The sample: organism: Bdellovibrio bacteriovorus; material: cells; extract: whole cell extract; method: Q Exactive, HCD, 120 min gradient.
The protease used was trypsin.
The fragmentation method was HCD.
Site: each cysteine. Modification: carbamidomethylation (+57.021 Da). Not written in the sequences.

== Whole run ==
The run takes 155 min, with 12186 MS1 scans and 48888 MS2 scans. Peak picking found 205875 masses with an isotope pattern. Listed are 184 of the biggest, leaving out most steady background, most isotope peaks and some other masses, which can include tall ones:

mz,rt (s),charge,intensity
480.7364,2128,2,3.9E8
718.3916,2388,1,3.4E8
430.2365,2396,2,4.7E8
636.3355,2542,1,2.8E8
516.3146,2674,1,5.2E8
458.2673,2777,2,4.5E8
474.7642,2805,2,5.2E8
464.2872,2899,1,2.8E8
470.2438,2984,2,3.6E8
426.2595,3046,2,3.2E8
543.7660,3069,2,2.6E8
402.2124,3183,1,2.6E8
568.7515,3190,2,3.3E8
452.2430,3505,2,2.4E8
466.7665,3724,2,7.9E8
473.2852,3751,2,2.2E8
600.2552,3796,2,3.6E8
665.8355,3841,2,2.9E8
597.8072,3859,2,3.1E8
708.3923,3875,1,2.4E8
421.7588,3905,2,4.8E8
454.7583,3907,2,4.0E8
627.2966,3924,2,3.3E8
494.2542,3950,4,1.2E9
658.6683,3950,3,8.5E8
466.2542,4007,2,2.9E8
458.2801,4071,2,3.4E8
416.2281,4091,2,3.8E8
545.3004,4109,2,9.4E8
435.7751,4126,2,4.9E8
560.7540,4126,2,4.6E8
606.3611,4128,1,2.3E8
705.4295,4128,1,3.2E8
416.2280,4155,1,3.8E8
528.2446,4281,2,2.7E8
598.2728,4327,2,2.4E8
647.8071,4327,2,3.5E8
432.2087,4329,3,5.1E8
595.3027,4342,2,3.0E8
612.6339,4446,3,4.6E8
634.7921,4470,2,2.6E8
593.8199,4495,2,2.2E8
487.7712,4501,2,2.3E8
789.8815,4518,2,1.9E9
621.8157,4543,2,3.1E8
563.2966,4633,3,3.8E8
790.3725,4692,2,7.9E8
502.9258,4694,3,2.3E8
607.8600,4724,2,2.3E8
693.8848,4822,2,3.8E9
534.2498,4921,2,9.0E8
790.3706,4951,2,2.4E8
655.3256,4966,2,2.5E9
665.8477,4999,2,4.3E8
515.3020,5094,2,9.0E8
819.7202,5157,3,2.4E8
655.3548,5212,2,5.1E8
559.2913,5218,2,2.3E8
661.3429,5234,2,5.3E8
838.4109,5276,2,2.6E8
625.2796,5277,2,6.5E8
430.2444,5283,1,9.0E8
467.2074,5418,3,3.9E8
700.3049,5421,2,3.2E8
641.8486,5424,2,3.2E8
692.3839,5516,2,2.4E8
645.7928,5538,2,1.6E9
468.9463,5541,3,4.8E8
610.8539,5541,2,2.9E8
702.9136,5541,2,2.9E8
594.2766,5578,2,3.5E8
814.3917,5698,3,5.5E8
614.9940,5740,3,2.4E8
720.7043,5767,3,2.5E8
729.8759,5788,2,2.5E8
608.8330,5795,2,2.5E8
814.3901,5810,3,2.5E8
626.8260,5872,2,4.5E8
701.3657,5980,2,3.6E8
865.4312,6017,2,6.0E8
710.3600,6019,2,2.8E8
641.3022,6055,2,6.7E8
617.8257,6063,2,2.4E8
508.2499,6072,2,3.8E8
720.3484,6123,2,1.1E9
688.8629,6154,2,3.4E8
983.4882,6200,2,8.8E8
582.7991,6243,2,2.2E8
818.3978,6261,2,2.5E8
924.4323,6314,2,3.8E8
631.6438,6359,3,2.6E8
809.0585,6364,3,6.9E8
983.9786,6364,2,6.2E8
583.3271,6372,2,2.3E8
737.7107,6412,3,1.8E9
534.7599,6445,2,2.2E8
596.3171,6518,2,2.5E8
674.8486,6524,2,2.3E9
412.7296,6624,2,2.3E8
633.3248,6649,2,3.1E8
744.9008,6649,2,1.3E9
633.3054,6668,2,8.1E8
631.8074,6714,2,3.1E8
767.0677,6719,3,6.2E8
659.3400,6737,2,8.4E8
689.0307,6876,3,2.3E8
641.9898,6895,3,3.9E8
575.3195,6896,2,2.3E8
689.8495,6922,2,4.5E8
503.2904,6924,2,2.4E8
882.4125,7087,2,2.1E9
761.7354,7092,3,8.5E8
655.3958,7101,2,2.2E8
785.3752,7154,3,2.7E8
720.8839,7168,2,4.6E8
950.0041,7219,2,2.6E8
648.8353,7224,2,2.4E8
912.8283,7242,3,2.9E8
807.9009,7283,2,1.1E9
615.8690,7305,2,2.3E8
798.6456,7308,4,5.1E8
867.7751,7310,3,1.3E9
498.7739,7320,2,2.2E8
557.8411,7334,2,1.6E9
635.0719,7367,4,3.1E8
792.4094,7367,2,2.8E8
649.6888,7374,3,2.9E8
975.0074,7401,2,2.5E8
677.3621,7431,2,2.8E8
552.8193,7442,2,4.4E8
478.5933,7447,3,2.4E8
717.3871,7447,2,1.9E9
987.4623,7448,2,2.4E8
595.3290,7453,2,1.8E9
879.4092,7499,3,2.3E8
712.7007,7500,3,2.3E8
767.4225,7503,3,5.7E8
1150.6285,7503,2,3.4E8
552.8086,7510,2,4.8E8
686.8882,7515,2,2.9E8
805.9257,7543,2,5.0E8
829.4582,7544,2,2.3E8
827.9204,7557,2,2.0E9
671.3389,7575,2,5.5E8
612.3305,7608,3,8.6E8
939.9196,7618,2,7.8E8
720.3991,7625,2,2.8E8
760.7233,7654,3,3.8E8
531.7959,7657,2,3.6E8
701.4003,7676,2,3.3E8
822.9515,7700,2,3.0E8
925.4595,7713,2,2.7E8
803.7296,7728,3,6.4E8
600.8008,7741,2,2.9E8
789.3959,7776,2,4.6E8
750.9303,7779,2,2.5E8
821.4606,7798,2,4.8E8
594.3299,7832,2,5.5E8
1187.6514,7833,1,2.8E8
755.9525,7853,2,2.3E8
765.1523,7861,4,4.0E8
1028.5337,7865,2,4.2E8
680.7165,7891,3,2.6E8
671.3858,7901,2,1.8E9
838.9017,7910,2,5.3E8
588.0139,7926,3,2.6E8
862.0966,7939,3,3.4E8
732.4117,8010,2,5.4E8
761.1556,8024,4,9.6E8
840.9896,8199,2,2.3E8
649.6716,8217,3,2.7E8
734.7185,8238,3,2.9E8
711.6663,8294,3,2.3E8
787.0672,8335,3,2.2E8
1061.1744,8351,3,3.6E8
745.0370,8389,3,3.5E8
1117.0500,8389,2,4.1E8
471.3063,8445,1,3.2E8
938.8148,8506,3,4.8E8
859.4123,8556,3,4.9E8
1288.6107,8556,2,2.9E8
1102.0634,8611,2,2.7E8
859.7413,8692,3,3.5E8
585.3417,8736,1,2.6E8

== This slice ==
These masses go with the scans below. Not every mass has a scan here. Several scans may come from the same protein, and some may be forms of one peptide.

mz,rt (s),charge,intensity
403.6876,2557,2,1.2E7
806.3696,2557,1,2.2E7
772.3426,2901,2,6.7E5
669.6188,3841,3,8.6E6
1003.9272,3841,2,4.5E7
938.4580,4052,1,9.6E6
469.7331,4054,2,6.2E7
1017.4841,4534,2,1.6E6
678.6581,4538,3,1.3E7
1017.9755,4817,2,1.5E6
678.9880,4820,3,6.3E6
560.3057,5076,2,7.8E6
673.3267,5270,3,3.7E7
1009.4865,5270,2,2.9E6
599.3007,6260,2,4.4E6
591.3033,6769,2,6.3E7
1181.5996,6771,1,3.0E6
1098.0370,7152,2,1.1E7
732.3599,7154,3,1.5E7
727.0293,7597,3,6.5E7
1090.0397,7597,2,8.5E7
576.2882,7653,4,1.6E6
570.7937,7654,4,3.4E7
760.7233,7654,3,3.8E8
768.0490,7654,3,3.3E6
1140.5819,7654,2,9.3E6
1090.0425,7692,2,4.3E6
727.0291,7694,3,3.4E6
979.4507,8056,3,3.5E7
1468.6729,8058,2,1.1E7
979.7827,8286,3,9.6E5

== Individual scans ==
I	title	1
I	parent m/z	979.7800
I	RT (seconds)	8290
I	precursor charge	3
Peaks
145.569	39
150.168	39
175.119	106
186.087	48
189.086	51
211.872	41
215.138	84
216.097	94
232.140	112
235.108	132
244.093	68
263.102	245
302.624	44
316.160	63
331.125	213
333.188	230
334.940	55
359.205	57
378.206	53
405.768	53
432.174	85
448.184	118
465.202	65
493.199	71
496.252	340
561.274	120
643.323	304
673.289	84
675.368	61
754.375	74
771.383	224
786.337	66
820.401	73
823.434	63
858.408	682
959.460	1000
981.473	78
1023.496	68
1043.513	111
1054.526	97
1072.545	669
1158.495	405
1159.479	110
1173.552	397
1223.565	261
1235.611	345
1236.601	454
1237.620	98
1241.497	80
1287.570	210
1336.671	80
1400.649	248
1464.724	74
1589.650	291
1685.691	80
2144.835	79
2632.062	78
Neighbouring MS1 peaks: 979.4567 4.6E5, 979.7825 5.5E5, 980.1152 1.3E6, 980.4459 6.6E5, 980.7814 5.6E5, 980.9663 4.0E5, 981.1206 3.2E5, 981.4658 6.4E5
Peak labels:
175.119 → y_1 +R
232.140 → y_2 +G
333.188 → y_3 +T
496.252 → y_4 +Y
643.323 → y_5 +F
771.383 → y_6 +Q
858.408 → y_7 +S
959.460 → y_8 +T
1072.545 → y_9 +L
1235.611 → y_10 +Y
1287.570 → y_24^2
263.102 → b_2 +FN[+0.9840]
493.199 → b_4 +TE
1158.495 → b_11
1589.650 → b_16
316.160 → y_3-NH3
1054.526 → y_9-H2O
1241.497 → b_12-H2O
1685.691 → b_17-NH3
235.108 → a_2
465.202 → a_4
189.086 → TS internal
215.138 → LT internal
216.097 → SQ internal
244.093 → GAD internal
331.125 → SGAD internal
378.206 → YLT internal
Candidate peptides:
1) FN[+0.9840]TEFGGFEGATSGADLYLTSQFYTGR [high]
From: Porin (Bd0459, Q6MQK7)

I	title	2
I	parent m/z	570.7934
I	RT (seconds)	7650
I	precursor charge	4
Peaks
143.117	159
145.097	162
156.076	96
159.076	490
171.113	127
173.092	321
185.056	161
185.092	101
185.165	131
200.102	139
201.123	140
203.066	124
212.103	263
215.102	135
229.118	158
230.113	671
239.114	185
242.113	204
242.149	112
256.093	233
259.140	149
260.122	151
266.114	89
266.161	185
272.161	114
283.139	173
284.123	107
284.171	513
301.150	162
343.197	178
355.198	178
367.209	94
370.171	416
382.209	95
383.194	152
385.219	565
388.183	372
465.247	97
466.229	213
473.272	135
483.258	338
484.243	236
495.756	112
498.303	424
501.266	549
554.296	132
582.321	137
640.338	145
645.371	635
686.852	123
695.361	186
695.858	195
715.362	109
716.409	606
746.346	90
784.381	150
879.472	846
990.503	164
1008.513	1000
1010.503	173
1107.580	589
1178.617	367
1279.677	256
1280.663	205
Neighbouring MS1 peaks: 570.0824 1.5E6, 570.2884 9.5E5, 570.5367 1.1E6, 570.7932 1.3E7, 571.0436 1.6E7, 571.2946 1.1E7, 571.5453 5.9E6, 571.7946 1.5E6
Peak labels:
284.171 → y_2 +HK
385.219 → y_3 +T
498.303 → y_4 +L
645.371 → y_5 +F
716.409 → y_6 +A
879.472 → y_7 +Y
1008.513 → y_8 +E
1107.580 → y_9 +V
554.296 → y_9^2
1178.617 → y_10 +A
1279.677 → y_11 +T
640.338 → y_11^2
159.076 → b_2 +SA
260.122 → b_3 +T
388.183 → b_4 +Q
501.266 → b_5 +L
715.362 → b_7 +VD
266.161 → y_2-H2O
367.209 → y_3-H2O
990.503 → y_8-H2O
495.756 → y_8-H2O^2
695.361 → y_12-H2O^2
695.858 → y_12-NH3^2
242.113 → b_3-H2O
370.171 → b_4-H2O
483.258 → b_5-H2O
484.243 → b_5-NH3
582.321 → b_6-H2O
784.381 → b_8-H2O
473.272 → a_5
143.117 → AV-CO internal
145.097 → AT-CO internal
171.113 → AV internal
173.092 → AT internal
185.056 → DS-H2O internal
200.102 → AQ internal
201.123 → VE-CO internal
203.066 → DS internal
212.103 → TQ-H2O internal
215.102 → VD internal
229.118 → VE internal
230.113 → TQ internal
239.114 → TH internal
242.149 → QL internal
272.161 → TAV internal
283.139 → ATQ-H2O internal
301.150 → ATQ internal
343.197 → TQL internal
Candidate peptides:
1) SATQLVDSAQTAVEYAFLTHK [very high]
From: Porin (Bd0459, Q6MQK7)

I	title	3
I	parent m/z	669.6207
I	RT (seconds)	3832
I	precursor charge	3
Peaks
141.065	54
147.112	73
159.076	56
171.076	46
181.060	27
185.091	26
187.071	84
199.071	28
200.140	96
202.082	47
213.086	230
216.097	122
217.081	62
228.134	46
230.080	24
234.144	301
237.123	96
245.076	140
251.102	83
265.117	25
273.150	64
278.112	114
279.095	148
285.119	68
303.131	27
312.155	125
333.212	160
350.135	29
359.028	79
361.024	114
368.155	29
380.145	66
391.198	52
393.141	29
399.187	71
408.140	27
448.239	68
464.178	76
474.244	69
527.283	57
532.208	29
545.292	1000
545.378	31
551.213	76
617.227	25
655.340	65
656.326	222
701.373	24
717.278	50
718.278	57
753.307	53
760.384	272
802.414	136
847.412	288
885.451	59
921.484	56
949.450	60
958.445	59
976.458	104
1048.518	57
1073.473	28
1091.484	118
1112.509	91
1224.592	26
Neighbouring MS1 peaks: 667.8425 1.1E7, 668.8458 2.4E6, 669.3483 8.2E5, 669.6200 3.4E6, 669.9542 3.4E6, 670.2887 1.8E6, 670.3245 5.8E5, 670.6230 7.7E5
Peak labels:
147.112 → y_1 +K
234.144 → y_2 +S
333.212 → y_3 +V
448.239 → y_4 +D
545.292 → y_5 +P
273.150 → y_5^2
760.384 → y_7 +SQ
847.412 → y_8 +S
976.458 → y_9 +E
1091.484 → y_10 +D
187.071 → b_2 +AD
350.135 → b_3 +Y
464.178 → b_4 +N
551.213 → b_5 +S
753.307 → b_7 +TT
527.283 → y_5-H2O
655.340 → y_6-H2O
656.326 → y_6-NH3
958.445 → y_9-H2O
1073.473 → y_10-H2O
159.076 → a_2
185.091 → PD-CO internal
199.071 → ES-H2O internal
202.082 → NS internal
213.086 → PD internal
216.097 → SQ internal
217.081 → ES internal
237.123 → TY-CO internal
245.076 → DE internal
251.102 → DY-CO internal
265.117 → TY internal
278.112 → YN internal
279.095 → DY internal
285.119 → NST-H2O internal
303.131 → NST internal
312.155 → PDV internal
380.145 → TYD internal
393.141 → DYN internal
399.187 → PDVS internal
408.140 → YDE internal
Candidate peptides:
1) ADYNSTTYDESSQPDVSK [very high]
From: Porin (Bd0459, Q6MQK7)

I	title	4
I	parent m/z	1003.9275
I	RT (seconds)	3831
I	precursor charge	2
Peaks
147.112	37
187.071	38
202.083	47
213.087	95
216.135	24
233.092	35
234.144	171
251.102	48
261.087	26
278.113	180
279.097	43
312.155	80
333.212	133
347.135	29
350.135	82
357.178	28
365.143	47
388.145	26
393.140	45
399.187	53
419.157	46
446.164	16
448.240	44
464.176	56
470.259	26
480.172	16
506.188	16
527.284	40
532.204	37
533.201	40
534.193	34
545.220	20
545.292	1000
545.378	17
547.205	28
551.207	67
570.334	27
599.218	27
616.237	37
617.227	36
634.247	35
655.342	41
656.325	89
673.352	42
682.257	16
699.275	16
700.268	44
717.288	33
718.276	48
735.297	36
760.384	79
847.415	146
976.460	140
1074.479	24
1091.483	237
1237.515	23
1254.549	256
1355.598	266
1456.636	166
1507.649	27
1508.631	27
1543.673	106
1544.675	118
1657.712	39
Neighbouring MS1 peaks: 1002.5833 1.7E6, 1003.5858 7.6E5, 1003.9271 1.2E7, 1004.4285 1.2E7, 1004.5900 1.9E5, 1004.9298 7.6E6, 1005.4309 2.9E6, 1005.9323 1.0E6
The same neutral mass as scan 3, in a different charge state and at about the same time. The peaks in common include that scan's y_2, y_3, y_4, y_5, y_7, y_8, y_9 and y_10.
Peak labels:
147.112 → y_1 +K
234.144 → y_2 +S
333.212 → y_3 +V
448.240 → y_4 +D
545.292 → y_5 +P
673.352 → y_6 +Q
760.384 → y_7 +S
847.415 → y_8 +S
976.460 → y_9 +E
1091.483 → y_10 +D
1254.549 → y_11 +Y
1355.598 → y_12 +T
1456.636 → y_13 +T
1543.673 → y_14 +S
1657.712 → y_15 +N
187.071 → b_2 +AD
350.135 → b_3 +Y
464.176 → b_4 +N
551.207 → b_5 +S
216.135 → y_2-H2O
527.284 → y_5-H2O
655.342 → y_6-H2O
656.325 → y_6-NH3
1237.515 → y_11-NH3
446.164 → b_4-H2O
533.201 → b_5-H2O
634.247 → b_6-H2O
735.297 → b_7-H2O
202.083 → NS internal
213.087 → PD internal
251.102 → DY-CO internal
278.113 → YN internal
279.097 → DY internal
312.155 → PDV internal
347.135 → YNS-H2O internal
365.143 → YNS internal
393.140 → DYN internal
399.187 → PDVS internal
480.172 → DYNS internal
1544.675 → y_14 iso1
Candidate peptides:
1) ADYNSTTYDESSQPDVSK [very high]
From: Porin (Bd0459, Q6MQK7)

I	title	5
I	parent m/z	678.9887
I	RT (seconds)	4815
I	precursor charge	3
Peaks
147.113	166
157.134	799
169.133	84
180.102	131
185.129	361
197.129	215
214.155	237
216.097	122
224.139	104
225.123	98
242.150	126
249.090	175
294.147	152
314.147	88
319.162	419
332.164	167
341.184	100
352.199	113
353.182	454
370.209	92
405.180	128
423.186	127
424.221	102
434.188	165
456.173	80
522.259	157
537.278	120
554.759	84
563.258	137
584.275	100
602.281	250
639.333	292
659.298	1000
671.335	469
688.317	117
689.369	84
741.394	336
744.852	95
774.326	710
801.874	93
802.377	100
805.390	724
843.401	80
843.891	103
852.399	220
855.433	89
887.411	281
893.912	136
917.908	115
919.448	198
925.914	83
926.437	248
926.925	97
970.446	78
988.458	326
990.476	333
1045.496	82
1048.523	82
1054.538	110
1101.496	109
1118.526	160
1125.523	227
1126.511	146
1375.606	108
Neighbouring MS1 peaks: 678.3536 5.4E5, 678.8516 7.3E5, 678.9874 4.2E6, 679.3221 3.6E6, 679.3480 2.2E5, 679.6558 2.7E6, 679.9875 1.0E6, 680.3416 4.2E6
Peak labels:
147.113 → y_1 +K
319.162 → y_3 +GD
434.188 → y_4 +D
602.281 → y_6 +PA
659.298 → y_7 +G
774.326 → y_8 +N[+0.9840]
887.411 → y_9 +L
988.458 → y_10 +T
1125.523 → y_11 +H
563.258 → y_11^2
1375.606 → y_13 +SY
688.317 → y_13^2
744.852 → y_14^2 +L
801.874 → y_15^2 +N
852.399 → y_16^2 +T
925.914 → y_17^2 +M[+15.9949]
185.129 → b_2 +AL
332.164 → b_3 +M[+15.9949]
970.446 → y_10-H2O
843.891 → y_16-NH3^2
893.912 → y_17-CH4SO^2
157.134 → a_2
216.097 → TN internal
249.090 → M[+15.9949]T internal
352.199 → HTL internal
456.173 → PADGD internal
802.377 → y_15^2 iso1
Candidate peptides:
1) ALM[+15.9949]TNLSYHTLN[+0.9840]GPADGDK [very high]
From: Porin (Bd0459, Q6MQK7)

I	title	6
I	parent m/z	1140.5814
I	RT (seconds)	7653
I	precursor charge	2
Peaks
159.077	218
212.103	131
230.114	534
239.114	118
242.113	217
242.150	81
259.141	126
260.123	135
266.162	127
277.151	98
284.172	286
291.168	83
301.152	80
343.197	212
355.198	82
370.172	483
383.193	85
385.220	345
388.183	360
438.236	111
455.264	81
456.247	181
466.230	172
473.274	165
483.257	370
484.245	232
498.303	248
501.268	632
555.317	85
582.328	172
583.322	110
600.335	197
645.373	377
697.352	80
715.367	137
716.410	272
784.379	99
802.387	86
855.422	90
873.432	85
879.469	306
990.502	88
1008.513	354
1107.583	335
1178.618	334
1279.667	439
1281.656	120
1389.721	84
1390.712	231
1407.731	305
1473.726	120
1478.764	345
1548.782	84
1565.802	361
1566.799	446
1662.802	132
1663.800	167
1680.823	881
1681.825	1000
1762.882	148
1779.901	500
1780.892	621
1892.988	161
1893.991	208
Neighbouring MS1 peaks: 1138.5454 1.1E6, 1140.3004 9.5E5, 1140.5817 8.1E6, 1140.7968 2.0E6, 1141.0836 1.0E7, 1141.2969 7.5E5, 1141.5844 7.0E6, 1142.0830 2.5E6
Same neutral mass as scan 2, in a different charge state and at about the same time. The peaks in common include that scan's y_4, y_5, y_6, y_7, y_8, y_9, y_10 and y_11.
Peak labels:
284.172 → y_2 +HK
385.220 → y_3 +T
498.303 → y_4 +L
645.373 → y_5 +F
716.410 → y_6 +A
879.469 → y_7 +Y
1008.513 → y_8 +E
1107.583 → y_9 +V
1178.618 → y_10 +A
1279.667 → y_11 +T
1407.731 → y_12 +Q
1478.764 → y_13 +A
1565.802 → y_14 +S
1680.823 → y_15 +D
1779.901 → y_16 +V
1892.988 → y_17 +L
159.077 → b_2 +SA
260.123 → b_3 +T
388.183 → b_4 +Q
501.268 → b_5 +L
600.335 → b_6 +V
715.367 → b_7 +D
802.387 → b_8 +S
873.432 → b_9 +A
266.162 → y_2-H2O
990.502 → y_8-H2O
1389.721 → y_12-H2O
1390.712 → y_12-NH3
1548.782 → y_14-NH3
1662.802 → y_15-H2O
1663.800 → y_15-NH3
242.113 → b_3-H2O
370.172 → b_4-H2O
483.257 → b_5-H2O
484.245 → b_5-NH3
582.328 → b_6-H2O
697.352 → b_7-H2O
784.379 → b_8-H2O
855.422 → b_9-H2O
473.274 → a_5
212.103 → TQ-H2O internal
230.114 → TQ internal
239.114 → TH internal
242.150 → QL internal
301.152 → ATQ internal
343.197 → TQL internal
456.247 → QLVD internal
1566.799 → y_14 iso1
1681.825 → y_15 iso1
1780.892 → y_16 iso1
1893.991 → y_17 iso1
Candidate peptides:
1) SATQLVDSAQTAVEYAFLTHK [very high]
From: Porin (Bd0459, Q6MQK7)

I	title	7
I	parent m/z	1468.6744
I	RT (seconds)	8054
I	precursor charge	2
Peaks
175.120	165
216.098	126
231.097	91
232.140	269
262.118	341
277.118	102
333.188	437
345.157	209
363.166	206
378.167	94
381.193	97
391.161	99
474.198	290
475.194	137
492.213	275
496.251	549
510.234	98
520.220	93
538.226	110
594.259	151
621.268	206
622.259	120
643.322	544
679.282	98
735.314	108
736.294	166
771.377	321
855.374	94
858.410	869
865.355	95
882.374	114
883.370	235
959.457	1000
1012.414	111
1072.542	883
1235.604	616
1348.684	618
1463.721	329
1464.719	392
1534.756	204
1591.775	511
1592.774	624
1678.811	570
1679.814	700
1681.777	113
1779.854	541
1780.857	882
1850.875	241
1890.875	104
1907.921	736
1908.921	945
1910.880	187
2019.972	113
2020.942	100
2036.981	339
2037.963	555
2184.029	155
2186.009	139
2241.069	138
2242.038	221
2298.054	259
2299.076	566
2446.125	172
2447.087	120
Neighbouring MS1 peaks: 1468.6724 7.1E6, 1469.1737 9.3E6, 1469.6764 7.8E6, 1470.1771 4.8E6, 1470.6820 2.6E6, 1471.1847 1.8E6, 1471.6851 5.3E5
Compared with scan 1, the neutral mass is about 0.98 Da lighter. Recurring here: scan 1's y_3, y_4, y_5, y_6, y_7, y_8, y_9 and y_10. Shifted by that mass: that scan's b_2 to 262.118, b_4 to 492.213.
Peak labels:
175.120 → y_1 +R
232.140 → y_2 +G
333.188 → y_3 +T
496.251 → y_4 +Y
643.322 → y_5 +F
771.377 → y_6 +Q
858.410 → y_7 +S
959.457 → y_8 +T
1072.542 → y_9 +L
1235.604 → y_10 +Y
1348.684 → y_11 +L
1463.721 → y_12 +D
1534.756 → y_13 +A
1591.775 → y_14 +G
1678.811 → y_15 +S
1779.854 → y_16 +T
1850.875 → y_17 +A
1907.921 → y_18 +G
2184.029 → y_20 +FE
2241.069 → y_21 +G
2298.054 → y_22 +G
262.118 → b_2 +FN
363.166 → b_3 +T
492.213 → b_4 +E
1890.875 → y_18-NH3
345.157 → b_3-H2O
474.198 → b_4-H2O
621.268 → b_5-H2O
622.259 → b_5-NH3
735.314 → b_7-H2O
736.294 → b_7-NH3
882.374 → b_8-H2O
883.370 → b_8-NH3
1012.414 → b_9-NH3
216.098 → NT internal
231.097 → TE internal
277.118 → EF internal
378.167 → TEF internal
391.161 → EFGG internal
1464.719 → y_12 iso1
1592.774 → y_14 iso1
1679.814 → y_15 iso1
1780.857 → y_16 iso1
1908.921 → y_18 iso1
2299.076 → y_22 iso1
Candidate peptides:
1) FNTEFGGFEGATSGADLYLTSQFYTGR [very high]
From: Porin (Bd0459, Q6MQK7)

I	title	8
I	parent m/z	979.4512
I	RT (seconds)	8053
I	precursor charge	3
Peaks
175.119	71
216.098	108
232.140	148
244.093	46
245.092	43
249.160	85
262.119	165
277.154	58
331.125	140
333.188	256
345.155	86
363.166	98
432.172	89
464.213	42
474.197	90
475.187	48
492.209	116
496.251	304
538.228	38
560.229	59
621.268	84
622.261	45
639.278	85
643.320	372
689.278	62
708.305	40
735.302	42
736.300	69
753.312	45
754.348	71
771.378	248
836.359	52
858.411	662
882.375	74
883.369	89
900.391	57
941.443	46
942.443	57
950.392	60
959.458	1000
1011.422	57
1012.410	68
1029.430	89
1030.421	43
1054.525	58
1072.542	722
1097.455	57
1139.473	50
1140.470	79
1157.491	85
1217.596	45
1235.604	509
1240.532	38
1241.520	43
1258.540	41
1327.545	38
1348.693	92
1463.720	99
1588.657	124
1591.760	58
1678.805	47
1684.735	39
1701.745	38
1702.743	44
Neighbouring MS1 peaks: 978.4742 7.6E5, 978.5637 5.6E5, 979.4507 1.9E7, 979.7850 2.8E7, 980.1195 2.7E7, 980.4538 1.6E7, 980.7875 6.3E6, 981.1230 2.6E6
The same neutral mass as scan 7, in a different charge state and at about the same time. Recurring here: scan 7's y_6, y_7, y_8, y_9, y_10, y_11, y_12 and y_15.
Peak labels:
175.119 → y_1 +R
232.140 → y_2 +G
333.188 → y_3 +T
496.251 → y_4 +Y
643.320 → y_5 +F
771.378 → y_6 +Q
858.411 → y_7 +S
959.458 → y_8 +T
1072.542 → y_9 +L
1235.604 → y_10 +Y
1348.693 → y_11 +L
1463.720 → y_12 +D
1678.805 → y_15 +SGA
262.119 → b_2 +FN
363.166 → b_3 +T
492.209 → b_4 +E
639.278 → b_5 +F
900.391 → b_8 +GGF
1029.430 → b_9 +E
1157.491 → b_11 +GA
1258.540 → b_12 +T
1588.657 → b_16
1701.745 → b_17 +L
754.348 → y_6-NH3
941.443 → y_8-H2O
1054.525 → y_9-H2O
1217.596 → y_10-H2O
245.092 → b_2-NH3
345.155 → b_3-H2O
474.197 → b_4-H2O
475.187 → b_4-NH3
621.268 → b_5-H2O
735.302 → b_7-H2O
736.300 → b_7-NH3
882.375 → b_8-H2O
883.369 → b_8-NH3
1011.422 → b_9-H2O
1012.410 → b_9-NH3
1139.473 → b_11-H2O
1140.470 → b_11-NH3
1240.532 → b_12-H2O
1241.520 → b_12-NH3
464.213 → a_4
216.098 → NT internal
244.093 → GAD internal
249.160 → LY-CO internal
277.154 → LY internal
331.125 → SGAD internal
1702.743 → b_17 iso1
Candidate peptides:
1) FNTEFGGFEGATSGADLYLTSQFYTGR [very high]
From: Porin (Bd0459, Q6MQK7)

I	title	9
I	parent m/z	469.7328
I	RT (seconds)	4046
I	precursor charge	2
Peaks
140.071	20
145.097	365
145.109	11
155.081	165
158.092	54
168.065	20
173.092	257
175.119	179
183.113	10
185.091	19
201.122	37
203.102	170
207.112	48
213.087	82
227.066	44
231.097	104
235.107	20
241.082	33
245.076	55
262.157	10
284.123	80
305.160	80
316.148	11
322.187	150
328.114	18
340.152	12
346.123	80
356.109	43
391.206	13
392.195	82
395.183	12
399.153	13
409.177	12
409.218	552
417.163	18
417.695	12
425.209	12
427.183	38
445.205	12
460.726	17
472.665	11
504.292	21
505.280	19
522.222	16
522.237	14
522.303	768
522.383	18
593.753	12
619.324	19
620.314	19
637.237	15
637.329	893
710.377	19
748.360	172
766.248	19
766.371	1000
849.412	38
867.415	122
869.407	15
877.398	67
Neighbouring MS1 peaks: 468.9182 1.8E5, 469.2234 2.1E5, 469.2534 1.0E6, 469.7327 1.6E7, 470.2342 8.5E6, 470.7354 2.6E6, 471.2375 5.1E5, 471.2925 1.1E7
Peak labels:
175.119 → y_1 +R
322.187 → y_2 +F
409.218 → y_3 +S
522.303 → y_4 +L
637.329 → y_5 +D
766.371 → y_6 +E
867.415 → y_7 +T
173.092 → b_2 +AT
417.163 → b_4 +ED
158.092 → y_1-NH3
305.160 → y_2-NH3
391.206 → y_3-H2O
392.195 → y_3-NH3
504.292 → y_4-H2O
505.280 → y_4-NH3
619.324 → y_5-H2O
748.360 → y_6-H2O
849.412 → y_7-H2O
425.209 → y_7-H2O^2
155.081 → b_2-H2O
284.123 → b_3-H2O
399.153 → b_4-H2O
145.097 → a_2
460.726 → precursor-H2O^2
183.113 → LS-H2O internal
201.122 → LS internal
203.102 → TE-CO internal
207.112 → SF-CO internal
213.087 → TE-H2O internal
227.066 → ED-H2O internal
231.097 → TE internal
235.107 → SF internal
245.076 → ED internal
316.148 → DLS internal
328.114 → TED-H2O internal
346.123 → TED internal
Candidate peptides:
1) ATEDLSFR [very high]
From: Porin (Bd0459, Q6MQK7)

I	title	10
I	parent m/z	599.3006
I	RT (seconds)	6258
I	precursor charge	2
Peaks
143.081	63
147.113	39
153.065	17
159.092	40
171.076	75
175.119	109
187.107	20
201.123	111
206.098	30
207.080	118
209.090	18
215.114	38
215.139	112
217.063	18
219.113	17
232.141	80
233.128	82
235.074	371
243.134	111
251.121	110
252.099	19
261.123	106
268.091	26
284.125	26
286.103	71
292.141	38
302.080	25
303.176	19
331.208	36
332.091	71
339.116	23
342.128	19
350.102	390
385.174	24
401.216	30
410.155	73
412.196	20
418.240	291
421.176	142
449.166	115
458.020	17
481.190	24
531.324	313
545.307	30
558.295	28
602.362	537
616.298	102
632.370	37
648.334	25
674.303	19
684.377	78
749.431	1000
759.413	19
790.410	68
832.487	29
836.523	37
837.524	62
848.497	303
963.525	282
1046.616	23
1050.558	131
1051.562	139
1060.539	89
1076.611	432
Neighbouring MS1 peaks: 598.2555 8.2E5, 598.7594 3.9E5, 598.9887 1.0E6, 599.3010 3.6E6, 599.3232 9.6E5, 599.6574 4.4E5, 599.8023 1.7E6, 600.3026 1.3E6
Peak labels:
175.119 → y_1 +R
232.141 → y_2 +G
331.208 → y_3 +V
418.240 → y_4 +S
531.324 → y_5 +L
602.362 → y_6 +A
749.431 → y_7 +F
848.497 → y_8 +V
963.525 → y_9 +D
1050.558 → y_10 +S
235.074 → b_2 +M[+15.9949]S
350.102 → b_3 +D
449.166 → b_4 +V
215.114 → y_2-NH3
401.216 → y_4-NH3
171.076 → b_2-CH4SO
217.063 → b_2-H2O
286.103 → b_3-CH4SO
332.091 → b_3-H2O
385.174 → b_4-CH4SO
207.080 → a_2
421.176 → a_4
187.107 → SV internal
201.123 → LS internal
219.113 → FA internal
1051.562 → y_10 iso1
Candidate peptides:
1) M[+15.9949]SDVFALSVGR [very high]
From: Porin (Bd0459, Q6MQK7)

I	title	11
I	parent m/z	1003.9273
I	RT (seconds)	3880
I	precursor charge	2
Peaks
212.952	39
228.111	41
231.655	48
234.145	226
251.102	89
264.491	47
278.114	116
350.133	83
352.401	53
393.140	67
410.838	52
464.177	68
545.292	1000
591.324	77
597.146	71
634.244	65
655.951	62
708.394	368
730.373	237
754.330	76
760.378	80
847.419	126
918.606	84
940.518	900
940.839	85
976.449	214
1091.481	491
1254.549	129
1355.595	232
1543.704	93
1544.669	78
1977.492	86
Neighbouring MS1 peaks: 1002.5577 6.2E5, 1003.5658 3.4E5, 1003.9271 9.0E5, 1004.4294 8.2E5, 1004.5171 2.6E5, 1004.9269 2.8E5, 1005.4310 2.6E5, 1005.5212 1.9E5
Same neutral mass as scan 3, in a different charge state. Shared peaks include scan 3's b_3, b_4, y_2, y_5, y_7, y_8, y_9 and y_10.
Peak labels:
234.145 → y_2 +SK
545.292 → y_5 +PDV
760.378 → y_7 +SQ
847.419 → y_8 +S
976.449 → y_9 +E
1091.481 → y_10 +D
1254.549 → y_11 +Y
1355.595 → y_12 +T
350.133 → b_3 +ADY
464.177 → b_4 +N
634.244 → b_6-H2O
278.114 → YN internal
393.140 → DYN internal
Candidate peptides:
1) ADYNSTTYDESSQPDVSK [very high]
From: Porin (Bd0459, Q6MQK7)

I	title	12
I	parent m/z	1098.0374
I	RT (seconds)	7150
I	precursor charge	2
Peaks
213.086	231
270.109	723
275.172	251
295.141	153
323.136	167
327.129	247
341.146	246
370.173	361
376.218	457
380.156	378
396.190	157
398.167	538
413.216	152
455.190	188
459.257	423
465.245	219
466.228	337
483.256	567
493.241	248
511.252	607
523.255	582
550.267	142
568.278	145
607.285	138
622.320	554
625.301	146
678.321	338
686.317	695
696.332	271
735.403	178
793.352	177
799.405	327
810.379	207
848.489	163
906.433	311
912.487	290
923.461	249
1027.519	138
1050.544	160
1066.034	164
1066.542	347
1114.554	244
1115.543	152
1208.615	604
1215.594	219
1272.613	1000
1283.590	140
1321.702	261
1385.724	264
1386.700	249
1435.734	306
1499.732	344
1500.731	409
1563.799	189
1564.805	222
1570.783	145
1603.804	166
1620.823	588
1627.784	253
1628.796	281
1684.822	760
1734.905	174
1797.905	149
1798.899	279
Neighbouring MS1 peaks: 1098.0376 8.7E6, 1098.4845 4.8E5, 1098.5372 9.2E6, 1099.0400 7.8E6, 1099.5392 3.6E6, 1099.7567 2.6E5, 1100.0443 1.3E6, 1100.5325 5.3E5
Peak labels:
275.172 → y_3 +GAK
376.218 → y_4 +T
523.255 → y_5 +M[+15.9949]
686.317 → y_6 +Y
799.405 → y_7 +L
912.487 → y_8 +L
1027.519 → y_9 +D
1114.554 → y_10 +S
1215.594 → y_11 +T
1272.613 → y_12 +G
1499.732 → y_14 +NL
1570.783 → y_15 +A
1627.784 → y_16 +G
1684.822 → y_17 +G
1797.905 → y_18 +L
270.109 → b_3 +GPD
327.129 → b_4 +G
398.167 → b_5 +A
511.252 → b_6 +L
568.278 → b_7 +G
625.301 → b_8 +G
696.332 → b_9 +A
810.379 → b_10 +N
923.461 → b_11 +L
1283.590 → b_15
459.257 → y_5-CH4SO
622.320 → y_6-CH4SO
735.403 → y_7-CH4SO
848.489 → y_8-CH4SO
1050.544 → y_10-CH4SO
1208.615 → y_12-CH4SO
1321.702 → y_13-CH4SO
1563.799 → y_16-CH4SO
1620.823 → y_17-CH4SO
380.156 → b_5-H2O
493.241 → b_6-H2O
550.267 → b_7-H2O
607.285 → b_8-H2O
678.321 → b_9-H2O
793.352 → b_10-NH3
906.433 → b_11-NH3
370.173 → a_5
483.256 → a_6
1066.034 → precursor-CH4SO^2
213.086 → PD internal
341.146 → PDGA internal
1066.542 → precursor-CH4SO^2 iso1
1500.731 → y_14 iso1
1564.805 → y_16-CH4SO iso1
1628.796 → y_16 iso1
1798.899 → y_18 iso1
Candidate peptides:
1) GPDGALGGANLGTSDLLYM[+15.9949]TGAK [very high]
From: Porin (Bd0459, Q6MQK7)

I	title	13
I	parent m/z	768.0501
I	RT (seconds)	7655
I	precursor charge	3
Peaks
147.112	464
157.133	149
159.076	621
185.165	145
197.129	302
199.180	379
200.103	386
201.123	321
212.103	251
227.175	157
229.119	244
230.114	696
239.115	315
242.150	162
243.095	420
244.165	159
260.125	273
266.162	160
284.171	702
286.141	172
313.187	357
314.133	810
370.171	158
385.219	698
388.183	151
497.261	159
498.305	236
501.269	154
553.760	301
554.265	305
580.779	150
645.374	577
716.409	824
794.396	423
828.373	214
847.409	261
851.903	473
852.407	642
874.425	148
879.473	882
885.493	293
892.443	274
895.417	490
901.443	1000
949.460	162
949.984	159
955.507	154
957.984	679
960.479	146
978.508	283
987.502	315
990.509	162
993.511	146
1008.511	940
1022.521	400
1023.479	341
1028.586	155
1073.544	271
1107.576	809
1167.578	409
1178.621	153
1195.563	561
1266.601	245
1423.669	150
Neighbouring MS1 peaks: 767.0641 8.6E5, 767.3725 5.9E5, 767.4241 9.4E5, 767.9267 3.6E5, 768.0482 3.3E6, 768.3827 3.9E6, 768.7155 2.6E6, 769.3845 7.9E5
Compared with scan 6, the neutral mass is about 21.98 Da heavier. Shared peaks include that scan's y_3, y_4, y_5, y_6, y_7, y_8, y_9 and y_10. Moved by the same mass: scan 6's b_9 to 895.417.
Peak labels:
147.112 → y_1 +K
284.171 → y_2 +H
385.219 → y_3 +T
498.305 → y_4 +L
645.374 → y_5 +F
716.409 → y_6 +A
879.473 → y_7 +Y
1008.511 → y_8 +E
1107.576 → y_9 +V
1178.621 → y_10 +A
851.903 → y_15^2
901.443 → y_16^2 +V
957.984 → y_17^2 +L
159.076 → b_2 +SA
260.125 → b_3 +T
388.183 → b_4 +Q
501.269 → b_5 +L
895.417 → b_9
1023.479 → b_10 +Q
1195.563 → b_12 +TA
1423.669 → b_14 +VE
266.162 → y_2-H2O
990.509 → y_8-H2O
892.443 → y_16-H2O^2
949.460 → y_17-NH3^2
370.171 → b_4-H2O
200.103 → AQ internal
201.123 → VE-CO internal
212.103 → TQ-H2O internal
229.119 → VE internal
230.114 → TQ internal
239.115 → TH internal
242.150 → QL internal
852.407 → y_15^2 iso1
Candidate peptides:
1) SATQLVDSAQTAVEYAFLTHK with a sodium ion in place of a proton (+21.982 Da) (unlocalised) [high]
From: Porin (Bd0459, Q6MQK7)

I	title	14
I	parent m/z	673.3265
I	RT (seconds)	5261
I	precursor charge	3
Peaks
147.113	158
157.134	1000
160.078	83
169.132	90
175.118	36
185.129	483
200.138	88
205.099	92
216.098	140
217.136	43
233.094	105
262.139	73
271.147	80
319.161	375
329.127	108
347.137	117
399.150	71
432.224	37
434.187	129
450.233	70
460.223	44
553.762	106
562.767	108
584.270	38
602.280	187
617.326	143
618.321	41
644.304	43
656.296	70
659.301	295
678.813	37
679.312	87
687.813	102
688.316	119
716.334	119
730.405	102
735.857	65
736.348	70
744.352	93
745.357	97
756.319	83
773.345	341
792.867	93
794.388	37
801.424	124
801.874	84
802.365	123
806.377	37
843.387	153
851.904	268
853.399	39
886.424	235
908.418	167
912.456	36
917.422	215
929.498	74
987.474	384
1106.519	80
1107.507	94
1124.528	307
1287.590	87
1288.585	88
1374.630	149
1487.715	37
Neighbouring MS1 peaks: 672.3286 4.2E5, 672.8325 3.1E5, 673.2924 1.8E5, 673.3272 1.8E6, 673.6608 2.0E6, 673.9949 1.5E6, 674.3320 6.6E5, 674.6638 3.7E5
Compared with scan 5, the neutral mass is about 16.99 Da lighter. The peaks in common include that scan's b_2, y_1, y_3, y_4, y_6 and y_7. Shifted by that mass, divided by the ion's charge: that scan's y_17^2 to 917.422.
Peak labels:
147.113 → y_1 +K
262.139 → y_2 +D
319.161 → y_3 +G
434.187 → y_4 +D
602.280 → y_6 +PA
659.301 → y_7 +G
773.345 → y_8 +N
886.424 → y_9 +L
987.474 → y_10 +T
1124.528 → y_11 +H
562.767 → y_11^2
1287.590 → y_12 +Y
644.304 → y_12^2
1374.630 → y_13 +S
687.813 → y_13^2
1487.715 → y_14 +L
744.352 → y_14^2
851.904 → y_16^2 +TN
917.422 → y_17^2 +M
185.129 → b_2 +AL
584.270 → y_6-H2O
756.319 → y_8-NH3
1106.519 → y_11-H2O
1107.507 → y_11-NH3
553.762 → y_11-H2O^2
678.813 → y_13-H2O^2
679.312 → y_13-NH3^2
735.857 → y_14-NH3^2
792.867 → y_15-NH3^2
843.387 → y_16-NH3^2
908.418 → y_17-H2O^2
157.134 → a_2
205.099 → MT-CO internal
216.098 → TN internal
233.094 → MT internal
329.127 → MTN-H2O internal
347.137 → MTN internal
460.223 → LMTN internal
688.316 → y_13^2 iso1
1288.585 → y_12 iso1
Candidate peptides:
1) ALMTNLSYHTLNGPADGDK [very high]
From: Porin (Bd0459, Q6MQK7)

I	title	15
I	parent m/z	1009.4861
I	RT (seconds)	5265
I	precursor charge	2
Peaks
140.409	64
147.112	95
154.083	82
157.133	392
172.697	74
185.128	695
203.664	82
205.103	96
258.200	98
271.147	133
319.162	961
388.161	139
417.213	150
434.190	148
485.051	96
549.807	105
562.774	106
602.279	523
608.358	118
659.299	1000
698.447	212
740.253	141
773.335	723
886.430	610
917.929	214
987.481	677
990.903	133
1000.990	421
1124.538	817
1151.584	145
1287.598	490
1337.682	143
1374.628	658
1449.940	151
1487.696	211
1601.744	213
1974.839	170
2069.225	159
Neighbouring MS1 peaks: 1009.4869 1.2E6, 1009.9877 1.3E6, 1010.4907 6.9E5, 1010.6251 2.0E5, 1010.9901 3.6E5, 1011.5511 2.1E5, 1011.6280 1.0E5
Same neutral mass as scan 14, at another charge and at about the same time. Shared peaks include scan 14's y_8, y_9, y_10, y_11, y_11^2, y_12, y_13 and y_14.
Peak labels:
147.112 → y_1 +K
319.162 → y_3 +GD
434.190 → y_4 +D
602.279 → y_6 +PA
659.299 → y_7 +G
773.335 → y_8 +N
886.430 → y_9 +L
987.481 → y_10 +T
1124.538 → y_11 +H
562.774 → y_11^2
1287.598 → y_12 +Y
1374.628 → y_13 +S
1487.696 → y_14 +L
1601.744 → y_15 +N
185.128 → b_2 +AL
417.213 → b_4 +MT
157.133 → a_2
1000.990 → precursor-NH3^2
388.161 → SYH internal
Candidate peptides:
1) ALMTNLSYHTLNGPADGDK [very high]
From: Porin (Bd0459, Q6MQK7)

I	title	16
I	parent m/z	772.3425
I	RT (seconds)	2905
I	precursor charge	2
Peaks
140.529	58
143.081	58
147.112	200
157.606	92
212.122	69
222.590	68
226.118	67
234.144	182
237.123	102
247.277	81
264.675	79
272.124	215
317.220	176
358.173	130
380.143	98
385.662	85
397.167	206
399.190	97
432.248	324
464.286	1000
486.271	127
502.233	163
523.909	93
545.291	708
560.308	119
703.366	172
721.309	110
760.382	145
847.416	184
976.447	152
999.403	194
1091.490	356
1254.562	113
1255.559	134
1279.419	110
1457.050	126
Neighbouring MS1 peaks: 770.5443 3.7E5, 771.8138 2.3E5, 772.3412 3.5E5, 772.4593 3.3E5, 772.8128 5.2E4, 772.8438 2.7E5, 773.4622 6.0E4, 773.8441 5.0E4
Against scan 11, the neutral mass is about 463.17 Da lighter. Recurring here: that scan's y_2, y_5, y_7, y_8, y_9, y_10 and y_11.
Peak labels:
147.112 → y_1 +K
234.144 → y_2 +S
545.291 → y_5 +PDV
760.382 → y_7 +SQ
847.416 → y_8 +S
976.447 → y_9 +E
1091.490 → y_10 +D
1254.562 → y_11 +Y
999.403 → b_9
272.124 → b_3-H2O
380.143 → TYD internal
399.190 → PDVS internal
1255.559 → y_11 iso1
Candidate peptides:
1) STTYDESSQPDVSK [very high]
From: Porin (Bd0459, Q6MQK7)

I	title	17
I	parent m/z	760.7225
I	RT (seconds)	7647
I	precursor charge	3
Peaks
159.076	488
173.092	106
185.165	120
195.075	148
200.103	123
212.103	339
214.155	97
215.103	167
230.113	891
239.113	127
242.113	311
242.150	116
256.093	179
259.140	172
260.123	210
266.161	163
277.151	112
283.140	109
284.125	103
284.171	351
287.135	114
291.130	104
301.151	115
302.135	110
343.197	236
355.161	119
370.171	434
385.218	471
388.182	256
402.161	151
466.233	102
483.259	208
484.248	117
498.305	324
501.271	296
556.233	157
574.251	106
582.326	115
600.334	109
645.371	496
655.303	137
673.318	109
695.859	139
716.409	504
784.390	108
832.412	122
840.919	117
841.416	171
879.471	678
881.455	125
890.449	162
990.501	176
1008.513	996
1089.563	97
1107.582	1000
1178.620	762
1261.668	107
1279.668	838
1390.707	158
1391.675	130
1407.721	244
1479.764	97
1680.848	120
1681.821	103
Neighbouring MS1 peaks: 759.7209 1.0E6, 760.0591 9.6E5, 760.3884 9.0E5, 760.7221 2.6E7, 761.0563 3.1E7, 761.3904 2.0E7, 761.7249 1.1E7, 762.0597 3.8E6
The same neutral mass as scan 2, at another charge and at about the same time. The peaks in common include that scan's y_4, y_5, y_6, y_7, y_8, y_9, y_10 and y_11.
Peak labels:
284.171 → y_2 +HK
385.218 → y_3 +T
498.305 → y_4 +L
645.371 → y_5 +F
716.409 → y_6 +A
879.471 → y_7 +Y
1008.513 → y_8 +E
1107.582 → y_9 +V
1178.620 → y_10 +A
1279.668 → y_11 +T
1407.721 → y_12 +Q
840.919 → y_15^2 +DSA
890.449 → y_16^2 +V
159.076 → b_2 +SA
260.123 → b_3 +T
388.182 → b_4 +Q
501.271 → b_5 +L
600.334 → b_6 +V
266.161 → y_2-H2O
990.501 → y_8-H2O
1089.563 → y_9-H2O
1261.668 → y_11-H2O
1390.707 → y_12-NH3
695.859 → y_12-NH3^2
242.113 → b_3-H2O
370.171 → b_4-H2O
483.259 → b_5-H2O
582.326 → b_6-H2O
784.390 → b_8-H2O
173.092 → AT internal
200.103 → AQ internal
212.103 → TQ-H2O internal
214.155 → QL-CO internal
215.103 → VD internal
230.113 → TQ internal
239.113 → TH internal
242.150 → QL internal
283.140 → ATQ-H2O internal
284.125 → VDS-H2O internal
287.135 → SAQ internal
301.151 → ATQ internal
302.135 → VDS internal
343.197 → TQL internal
402.161 → DSAQ internal
841.416 → y_15^2 iso1
Candidate peptides:
1) SATQLVDSAQTAVEYAFLTHK [very high]
From: Porin (Bd0459, Q6MQK7)

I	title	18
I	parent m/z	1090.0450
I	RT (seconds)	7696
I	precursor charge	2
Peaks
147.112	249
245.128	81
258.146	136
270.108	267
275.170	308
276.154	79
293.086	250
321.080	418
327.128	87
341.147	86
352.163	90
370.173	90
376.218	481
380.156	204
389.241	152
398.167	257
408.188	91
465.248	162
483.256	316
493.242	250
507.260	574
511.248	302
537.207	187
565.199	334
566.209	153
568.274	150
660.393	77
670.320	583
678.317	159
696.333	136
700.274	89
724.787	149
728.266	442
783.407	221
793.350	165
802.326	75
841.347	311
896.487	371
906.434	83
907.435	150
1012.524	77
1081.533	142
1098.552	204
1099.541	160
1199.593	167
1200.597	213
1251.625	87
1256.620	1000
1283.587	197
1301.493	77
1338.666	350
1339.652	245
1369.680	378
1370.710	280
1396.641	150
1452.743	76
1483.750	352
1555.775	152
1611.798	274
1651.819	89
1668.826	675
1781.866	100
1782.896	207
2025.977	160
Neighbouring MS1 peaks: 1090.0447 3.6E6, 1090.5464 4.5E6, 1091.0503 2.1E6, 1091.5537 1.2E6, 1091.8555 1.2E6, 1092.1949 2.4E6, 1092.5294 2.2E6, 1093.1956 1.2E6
Relative to scan 12, this peptide measures about 15.98 Da lighter. Recurring here: scan 12's b_4, b_5, b_6, b_7, b_9, b_15, y_3 and y_4. Moved by the same mass: scan 12's y_5 to 507.260, y_6 to 670.320, y_7 to 783.407, y_8 to 896.487, y_10 to 1098.552.
Peak labels:
147.112 → y_1 +K
275.170 → y_3 +GA
376.218 → y_4 +T
507.260 → y_5 +M
670.320 → y_6 +Y
783.407 → y_7 +L
896.487 → y_8 +L
1098.552 → y_10 +SD
1199.593 → y_11 +T
1256.620 → y_12 +G
1483.750 → y_14 +NL
1611.798 → y_16 +GA
1668.826 → y_17 +G
270.108 → b_3 +GPD
327.128 → b_4 +G
398.167 → b_5 +A
511.248 → b_6 +L
568.274 → b_7 +G
696.333 → b_9 +GA
1081.533 → b_13
1283.587 → b_15 +SD
258.146 → y_3-NH3
1651.819 → y_17-NH3
380.156 → b_5-H2O
493.242 → b_6-H2O
678.317 → b_9-H2O
793.350 → b_10-NH3
906.434 → b_11-NH3
370.173 → a_5
483.256 → a_6
341.147 → PDGA internal
1200.597 → y_11 iso1
Candidate peptides:
1) GPDGALGGANLGTSDLLYMTGAK [high]
From: Porin (Bd0459, Q6MQK7)

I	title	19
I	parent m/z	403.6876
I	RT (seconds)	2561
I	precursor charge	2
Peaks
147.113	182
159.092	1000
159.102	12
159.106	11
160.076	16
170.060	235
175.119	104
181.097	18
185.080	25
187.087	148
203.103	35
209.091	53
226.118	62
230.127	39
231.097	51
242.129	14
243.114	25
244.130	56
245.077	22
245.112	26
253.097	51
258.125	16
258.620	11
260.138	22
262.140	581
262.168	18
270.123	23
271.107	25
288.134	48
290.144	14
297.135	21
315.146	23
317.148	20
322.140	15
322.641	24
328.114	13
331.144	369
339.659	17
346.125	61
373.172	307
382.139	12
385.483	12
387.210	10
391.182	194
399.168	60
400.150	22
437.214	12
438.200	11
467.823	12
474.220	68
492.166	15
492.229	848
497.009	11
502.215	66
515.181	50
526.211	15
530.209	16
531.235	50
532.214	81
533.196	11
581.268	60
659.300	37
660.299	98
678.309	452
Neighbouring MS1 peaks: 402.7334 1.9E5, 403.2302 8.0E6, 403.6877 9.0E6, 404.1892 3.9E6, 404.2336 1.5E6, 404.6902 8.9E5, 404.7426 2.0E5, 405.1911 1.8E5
Peak labels:
147.113 → y_1 +K
262.140 → y_2 +D
391.182 → y_3 +E
492.229 → y_4 +T
678.309 → y_5 +W
339.659 → y_5^2
315.146 → b_3 +GAW
244.130 → y_2-H2O
245.112 → y_2-NH3
373.172 → y_3-H2O
474.220 → y_4-H2O
660.299 → y_5-H2O
331.144 → y_5-NH3^2
297.135 → b_3-H2O
203.103 → TE-CO internal
230.127 → AW-CO internal
231.097 → TE internal
245.077 → ED internal
258.125 → AW internal
260.138 → WT-CO internal
270.123 → WT-H2O internal
288.134 → WT internal
328.114 → TED-H2O internal
346.125 → TED internal
159.092 → W immonium
Candidate peptides:
1) GAWTEDK [very high]
From: Porin (Bd0459, Q6MQK7)

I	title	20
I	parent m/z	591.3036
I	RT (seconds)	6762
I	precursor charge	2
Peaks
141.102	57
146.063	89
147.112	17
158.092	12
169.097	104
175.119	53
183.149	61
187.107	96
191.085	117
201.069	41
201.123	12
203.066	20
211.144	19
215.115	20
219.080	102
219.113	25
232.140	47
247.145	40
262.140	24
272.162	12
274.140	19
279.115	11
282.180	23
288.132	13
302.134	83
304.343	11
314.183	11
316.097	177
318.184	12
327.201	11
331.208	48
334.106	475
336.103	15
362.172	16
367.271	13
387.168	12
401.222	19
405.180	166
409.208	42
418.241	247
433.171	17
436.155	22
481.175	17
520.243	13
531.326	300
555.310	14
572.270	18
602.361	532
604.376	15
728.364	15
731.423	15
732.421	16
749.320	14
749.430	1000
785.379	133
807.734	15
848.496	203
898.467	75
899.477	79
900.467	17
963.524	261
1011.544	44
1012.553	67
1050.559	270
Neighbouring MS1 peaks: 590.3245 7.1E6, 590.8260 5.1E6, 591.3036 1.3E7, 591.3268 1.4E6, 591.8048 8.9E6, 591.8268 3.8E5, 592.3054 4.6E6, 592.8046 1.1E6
Compared with scan 10, this peptide measures about 15.99 Da lighter. Recurring here: scan 10's y_3, y_4, y_5, y_6, y_7, y_8, y_9 and y_10. Moved by the same mass: scan 10's b_2 to 219.080, b_3 to 334.106, b_4 to 433.171.
Peak labels:
175.119 → y_1 +R
232.140 → y_2 +G
331.208 → y_3 +V
418.241 → y_4 +S
531.326 → y_5 +L
602.361 → y_6 +A
749.430 → y_7 +F
848.496 → y_8 +V
963.524 → y_9 +D
1050.559 → y_10 +S
219.080 → b_2 +MS
334.106 → b_3 +D
433.171 → b_4 +V
158.092 → y_1-NH3
215.115 → y_2-NH3
314.183 → y_3-NH3
731.423 → y_7-H2O
201.069 → b_2-H2O
316.097 → b_3-H2O
191.085 → a_2
405.180 → a_4
187.107 → SV internal
201.123 → LS internal
203.066 → SD internal
219.113 → FA internal
247.145 → VF internal
272.162 → ALS internal
302.134 → SDV internal
362.172 → DVF internal
Candidate peptides:
1) MSDVFALSVGR [very high]
From: Porin (Bd0459, Q6MQK7)
Apparently also in the isolation window: APLLGGVYFDK [z=2] - y_1 147.112, b_2 169.097, y_2 262.140, b_3 282.180, y_3 409.208, y_4 572.270, y_6 728.364, y_7 785.379, y_8 898.467, y_9 1011.544

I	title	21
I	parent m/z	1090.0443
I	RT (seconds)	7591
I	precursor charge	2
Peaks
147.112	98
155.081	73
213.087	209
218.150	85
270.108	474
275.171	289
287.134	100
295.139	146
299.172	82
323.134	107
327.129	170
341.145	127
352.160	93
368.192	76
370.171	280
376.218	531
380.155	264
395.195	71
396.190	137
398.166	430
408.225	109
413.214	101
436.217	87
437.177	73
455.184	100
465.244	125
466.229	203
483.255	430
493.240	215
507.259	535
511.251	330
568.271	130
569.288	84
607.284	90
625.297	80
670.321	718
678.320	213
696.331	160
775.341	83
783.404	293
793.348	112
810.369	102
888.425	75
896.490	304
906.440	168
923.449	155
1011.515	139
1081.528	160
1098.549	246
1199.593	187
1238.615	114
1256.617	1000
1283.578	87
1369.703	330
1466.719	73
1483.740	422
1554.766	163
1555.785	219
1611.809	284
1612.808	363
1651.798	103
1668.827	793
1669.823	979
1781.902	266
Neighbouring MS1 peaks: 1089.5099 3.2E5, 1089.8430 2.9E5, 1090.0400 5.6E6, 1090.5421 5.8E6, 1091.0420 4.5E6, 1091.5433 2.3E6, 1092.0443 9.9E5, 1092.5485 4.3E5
Same precursor as scan 18, but 2 min earlier. Recurring here: that scan's y_7, y_8, y_10, y_11, y_12, y_14, y_16 and y_17.
Peak labels:
147.112 → y_1 +K
218.150 → y_2 +A
275.171 → y_3 +G
376.218 → y_4 +T
507.259 → y_5 +M
670.321 → y_6 +Y
783.404 → y_7 +L
896.490 → y_8 +L
1011.515 → y_9 +D
1098.549 → y_10 +S
1199.593 → y_11 +T
1256.617 → y_12 +G
1369.703 → y_13 +L
1483.740 → y_14 +N
1554.766 → y_15 +A
1611.809 → y_16 +G
1668.827 → y_17 +G
1781.902 → y_18 +L
155.081 → b_2 +GP
270.108 → b_3 +D
327.129 → b_4 +G
398.166 → b_5 +A
511.251 → b_6 +L
568.271 → b_7 +G
625.297 → b_8 +G
696.331 → b_9 +A
810.369 → b_10 +N
923.449 → b_11 +L
1081.528 → b_13 +GT
1283.578 → b_15 +SD
1238.615 → y_12-H2O
1466.719 → y_14-NH3
1651.798 → y_17-NH3
380.155 → b_5-H2O
493.240 → b_6-H2O
607.284 → b_8-H2O
678.320 → b_9-H2O
793.348 → b_10-NH3
370.171 → a_5
483.255 → a_6
213.087 → PD internal
299.172 → ANL internal
341.145 → PDGA internal
1612.808 → y_16 iso1
1669.823 → y_17 iso1
Candidate peptides:
1) GPDGALGGANLGTSDLLYMTGAK [very high]
From: Porin (Bd0459, Q6MQK7)

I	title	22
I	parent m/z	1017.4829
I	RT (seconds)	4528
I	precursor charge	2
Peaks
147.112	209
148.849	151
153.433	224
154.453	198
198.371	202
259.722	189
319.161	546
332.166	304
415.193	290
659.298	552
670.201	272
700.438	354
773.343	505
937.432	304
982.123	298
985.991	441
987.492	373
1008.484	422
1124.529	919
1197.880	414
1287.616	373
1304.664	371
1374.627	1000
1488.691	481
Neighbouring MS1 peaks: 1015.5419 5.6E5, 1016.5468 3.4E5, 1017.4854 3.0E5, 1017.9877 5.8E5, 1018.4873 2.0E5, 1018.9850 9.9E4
Relative to scan 5, the neutral mass is about 0.99 Da lighter. Recurring here: that scan's b_3, y_1, y_3 and y_7. Moved by the same mass: that scan's y_8 to 773.343, y_11 to 1124.529, y_13 to 1374.627.
Peak labels:
147.112 → y_1 +K
319.161 → y_3 +GD
659.298 → y_7
773.343 → y_8 +N
1124.529 → y_11 +HTL
1287.616 → y_12 +Y
1374.627 → y_13 +S
332.166 → b_3 +ALM[+15.9949]
415.193 → b_4-H2O
1008.484 → precursor-H2O^2
Candidate peptides:
1) ALM[+15.9949]TNLSYHTLNGPADGDK [very high]
From: Porin (Bd0459, Q6MQK7)

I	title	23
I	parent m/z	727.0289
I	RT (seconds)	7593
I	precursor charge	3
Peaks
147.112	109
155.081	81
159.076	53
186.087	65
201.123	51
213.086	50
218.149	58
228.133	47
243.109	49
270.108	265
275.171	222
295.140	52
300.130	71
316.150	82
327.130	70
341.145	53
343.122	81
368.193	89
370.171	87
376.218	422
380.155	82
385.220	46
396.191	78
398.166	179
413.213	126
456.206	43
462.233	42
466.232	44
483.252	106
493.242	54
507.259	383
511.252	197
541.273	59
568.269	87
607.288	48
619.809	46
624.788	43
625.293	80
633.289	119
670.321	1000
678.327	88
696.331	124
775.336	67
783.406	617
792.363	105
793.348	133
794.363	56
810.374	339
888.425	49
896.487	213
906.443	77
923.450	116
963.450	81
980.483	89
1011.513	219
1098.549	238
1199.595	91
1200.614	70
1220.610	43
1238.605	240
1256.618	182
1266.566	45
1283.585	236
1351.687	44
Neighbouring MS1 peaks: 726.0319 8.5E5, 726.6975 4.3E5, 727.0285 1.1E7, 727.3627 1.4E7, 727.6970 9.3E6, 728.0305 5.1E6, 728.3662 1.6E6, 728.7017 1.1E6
Same neutral mass as scan 21, in a different charge state and at about the same time. Recurring here: that scan's y_5, y_6, y_7, y_8, y_9, y_10, y_11 and y_12.
Peak labels:
147.112 → y_1 +K
218.149 → y_2 +A
275.171 → y_3 +G
376.218 → y_4 +T
507.259 → y_5 +M
670.321 → y_6 +Y
783.406 → y_7 +L
896.487 → y_8 +L
1011.513 → y_9 +D
1098.549 → y_10 +S
1199.595 → y_11 +T
1256.618 → y_12 +G
155.081 → b_2 +GP
270.108 → b_3 +D
327.130 → b_4 +G
398.166 → b_5 +A
511.252 → b_6 +L
568.269 → b_7 +G
625.293 → b_8 +G
696.331 → b_9 +A
810.374 → b_10 +N
923.450 → b_11 +L
980.483 → b_12 +G
1283.585 → b_15 +TSD
201.123 → y_2-NH3
1238.605 → y_12-H2O
619.809 → y_12-H2O^2
1351.687 → y_13-H2O
380.155 → b_5-H2O
493.242 → b_6-H2O
607.288 → b_8-H2O
792.363 → b_10-H2O
793.348 → b_10-NH3
963.450 → b_12-NH3
1266.566 → b_15-NH3
370.171 → a_5
483.252 → a_6
159.076 → GT internal
186.087 → AN internal
213.086 → PD internal
228.133 → NL internal
243.109 → GAN internal
300.130 → GGAN internal
316.150 → SDL internal
341.145 → PDGA internal
Candidate peptides:
1) GPDGALGGANLGTSDLLYMTGAK [very high]
From: Porin (Bd0459, Q6MQK7)

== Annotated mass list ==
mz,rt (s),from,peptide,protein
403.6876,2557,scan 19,GAWTEDK,Porin (Q6MQK7)
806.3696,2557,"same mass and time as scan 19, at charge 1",GAWTEDK,Porin (Q6MQK7)
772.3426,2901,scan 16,STTYDESSQPDVSK,Porin (Q6MQK7)
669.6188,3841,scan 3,ADYNSTTYDESSQPDVSK,Porin (Q6MQK7)
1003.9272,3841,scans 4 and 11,ADYNSTTYDESSQPDVSK,Porin (Q6MQK7)
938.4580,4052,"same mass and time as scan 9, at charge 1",ATEDLSFR,Porin (Q6MQK7)
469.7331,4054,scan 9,ATEDLSFR,Porin (Q6MQK7)
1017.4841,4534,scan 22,ALM[+15.9949]TNLSYHTLNGPADGDK,Porin (Q6MQK7)
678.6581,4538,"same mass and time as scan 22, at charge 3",ALM[+15.9949]TNLSYHTLNGPADGDK,Porin (Q6MQK7)
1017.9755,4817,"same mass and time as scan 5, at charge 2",ALM[+15.9949]TNLSYHTLN[+0.9840]GPADGDK,Porin (Q6MQK7)
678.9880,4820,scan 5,ALM[+15.9949]TNLSYHTLN[+0.9840]GPADGDK,Porin (Q6MQK7)
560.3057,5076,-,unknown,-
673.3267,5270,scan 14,ALMTNLSYHTLNGPADGDK,Porin (Q6MQK7)
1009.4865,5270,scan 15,ALMTNLSYHTLNGPADGDK,Porin (Q6MQK7)
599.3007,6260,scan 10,M[+15.9949]SDVFALSVGR,Porin (Q6MQK7)
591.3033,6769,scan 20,MSDVFALSVGR,Porin (Q6MQK7)
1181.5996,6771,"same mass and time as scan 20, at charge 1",MSDVFALSVGR,Porin (Q6MQK7)
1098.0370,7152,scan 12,GPDGALGGANLGTSDLLYM[+15.9949]TGAK,Porin (Q6MQK7)
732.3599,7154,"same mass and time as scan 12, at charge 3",GPDGALGGANLGTSDLLYM[+15.9949]TGAK,Porin (Q6MQK7)
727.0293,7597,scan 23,GPDGALGGANLGTSDLLYMTGAK,Porin (Q6MQK7)
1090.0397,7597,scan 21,GPDGALGGANLGTSDLLYMTGAK,Porin (Q6MQK7)
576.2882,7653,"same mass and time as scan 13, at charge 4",SATQLVDSAQTAVEYAFLTHK + a sodium ion in place of a proton (+21.982 Da) (site open),Porin (Q6MQK7)
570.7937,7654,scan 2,SATQLVDSAQTAVEYAFLTHK,Porin (Q6MQK7)
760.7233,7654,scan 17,SATQLVDSAQTAVEYAFLTHK,Porin (Q6MQK7)
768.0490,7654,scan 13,SATQLVDSAQTAVEYAFLTHK with a sodium ion in place of a proton (+21.982 Da) (unlocalised),Porin (Q6MQK7)
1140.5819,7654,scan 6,SATQLVDSAQTAVEYAFLTHK,Porin (Q6MQK7)
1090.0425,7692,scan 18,GPDGALGGANLGTSDLLYMTGAK,Porin (Q6MQK7)
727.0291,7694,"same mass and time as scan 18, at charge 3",GPDGALGGANLGTSDLLYMTGAK,Porin (Q6MQK7)
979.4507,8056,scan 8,FNTEFGGFEGATSGADLYLTSQFYTGR,Porin (Q6MQK7)
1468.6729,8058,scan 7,FNTEFGGFEGATSGADLYLTSQFYTGR,Porin (Q6MQK7)
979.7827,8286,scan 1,FN[+0.9840]TEFGGFEGATSGADLYLTSQFYTGR,Porin (Q6MQK7)

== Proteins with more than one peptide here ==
- Scans 1, 2, 3, 4, 5, 6, 7, 8, 9, 10, 11, 12, 13, 14, 15, 16, 17, 18, 19, 20, 21, 22 and 23: 9 peptides of Porin (Bd0459, Q6MQK7). These scans cover residues 29-46, 60-67, 75-156 and 195-220 of its 347 residues.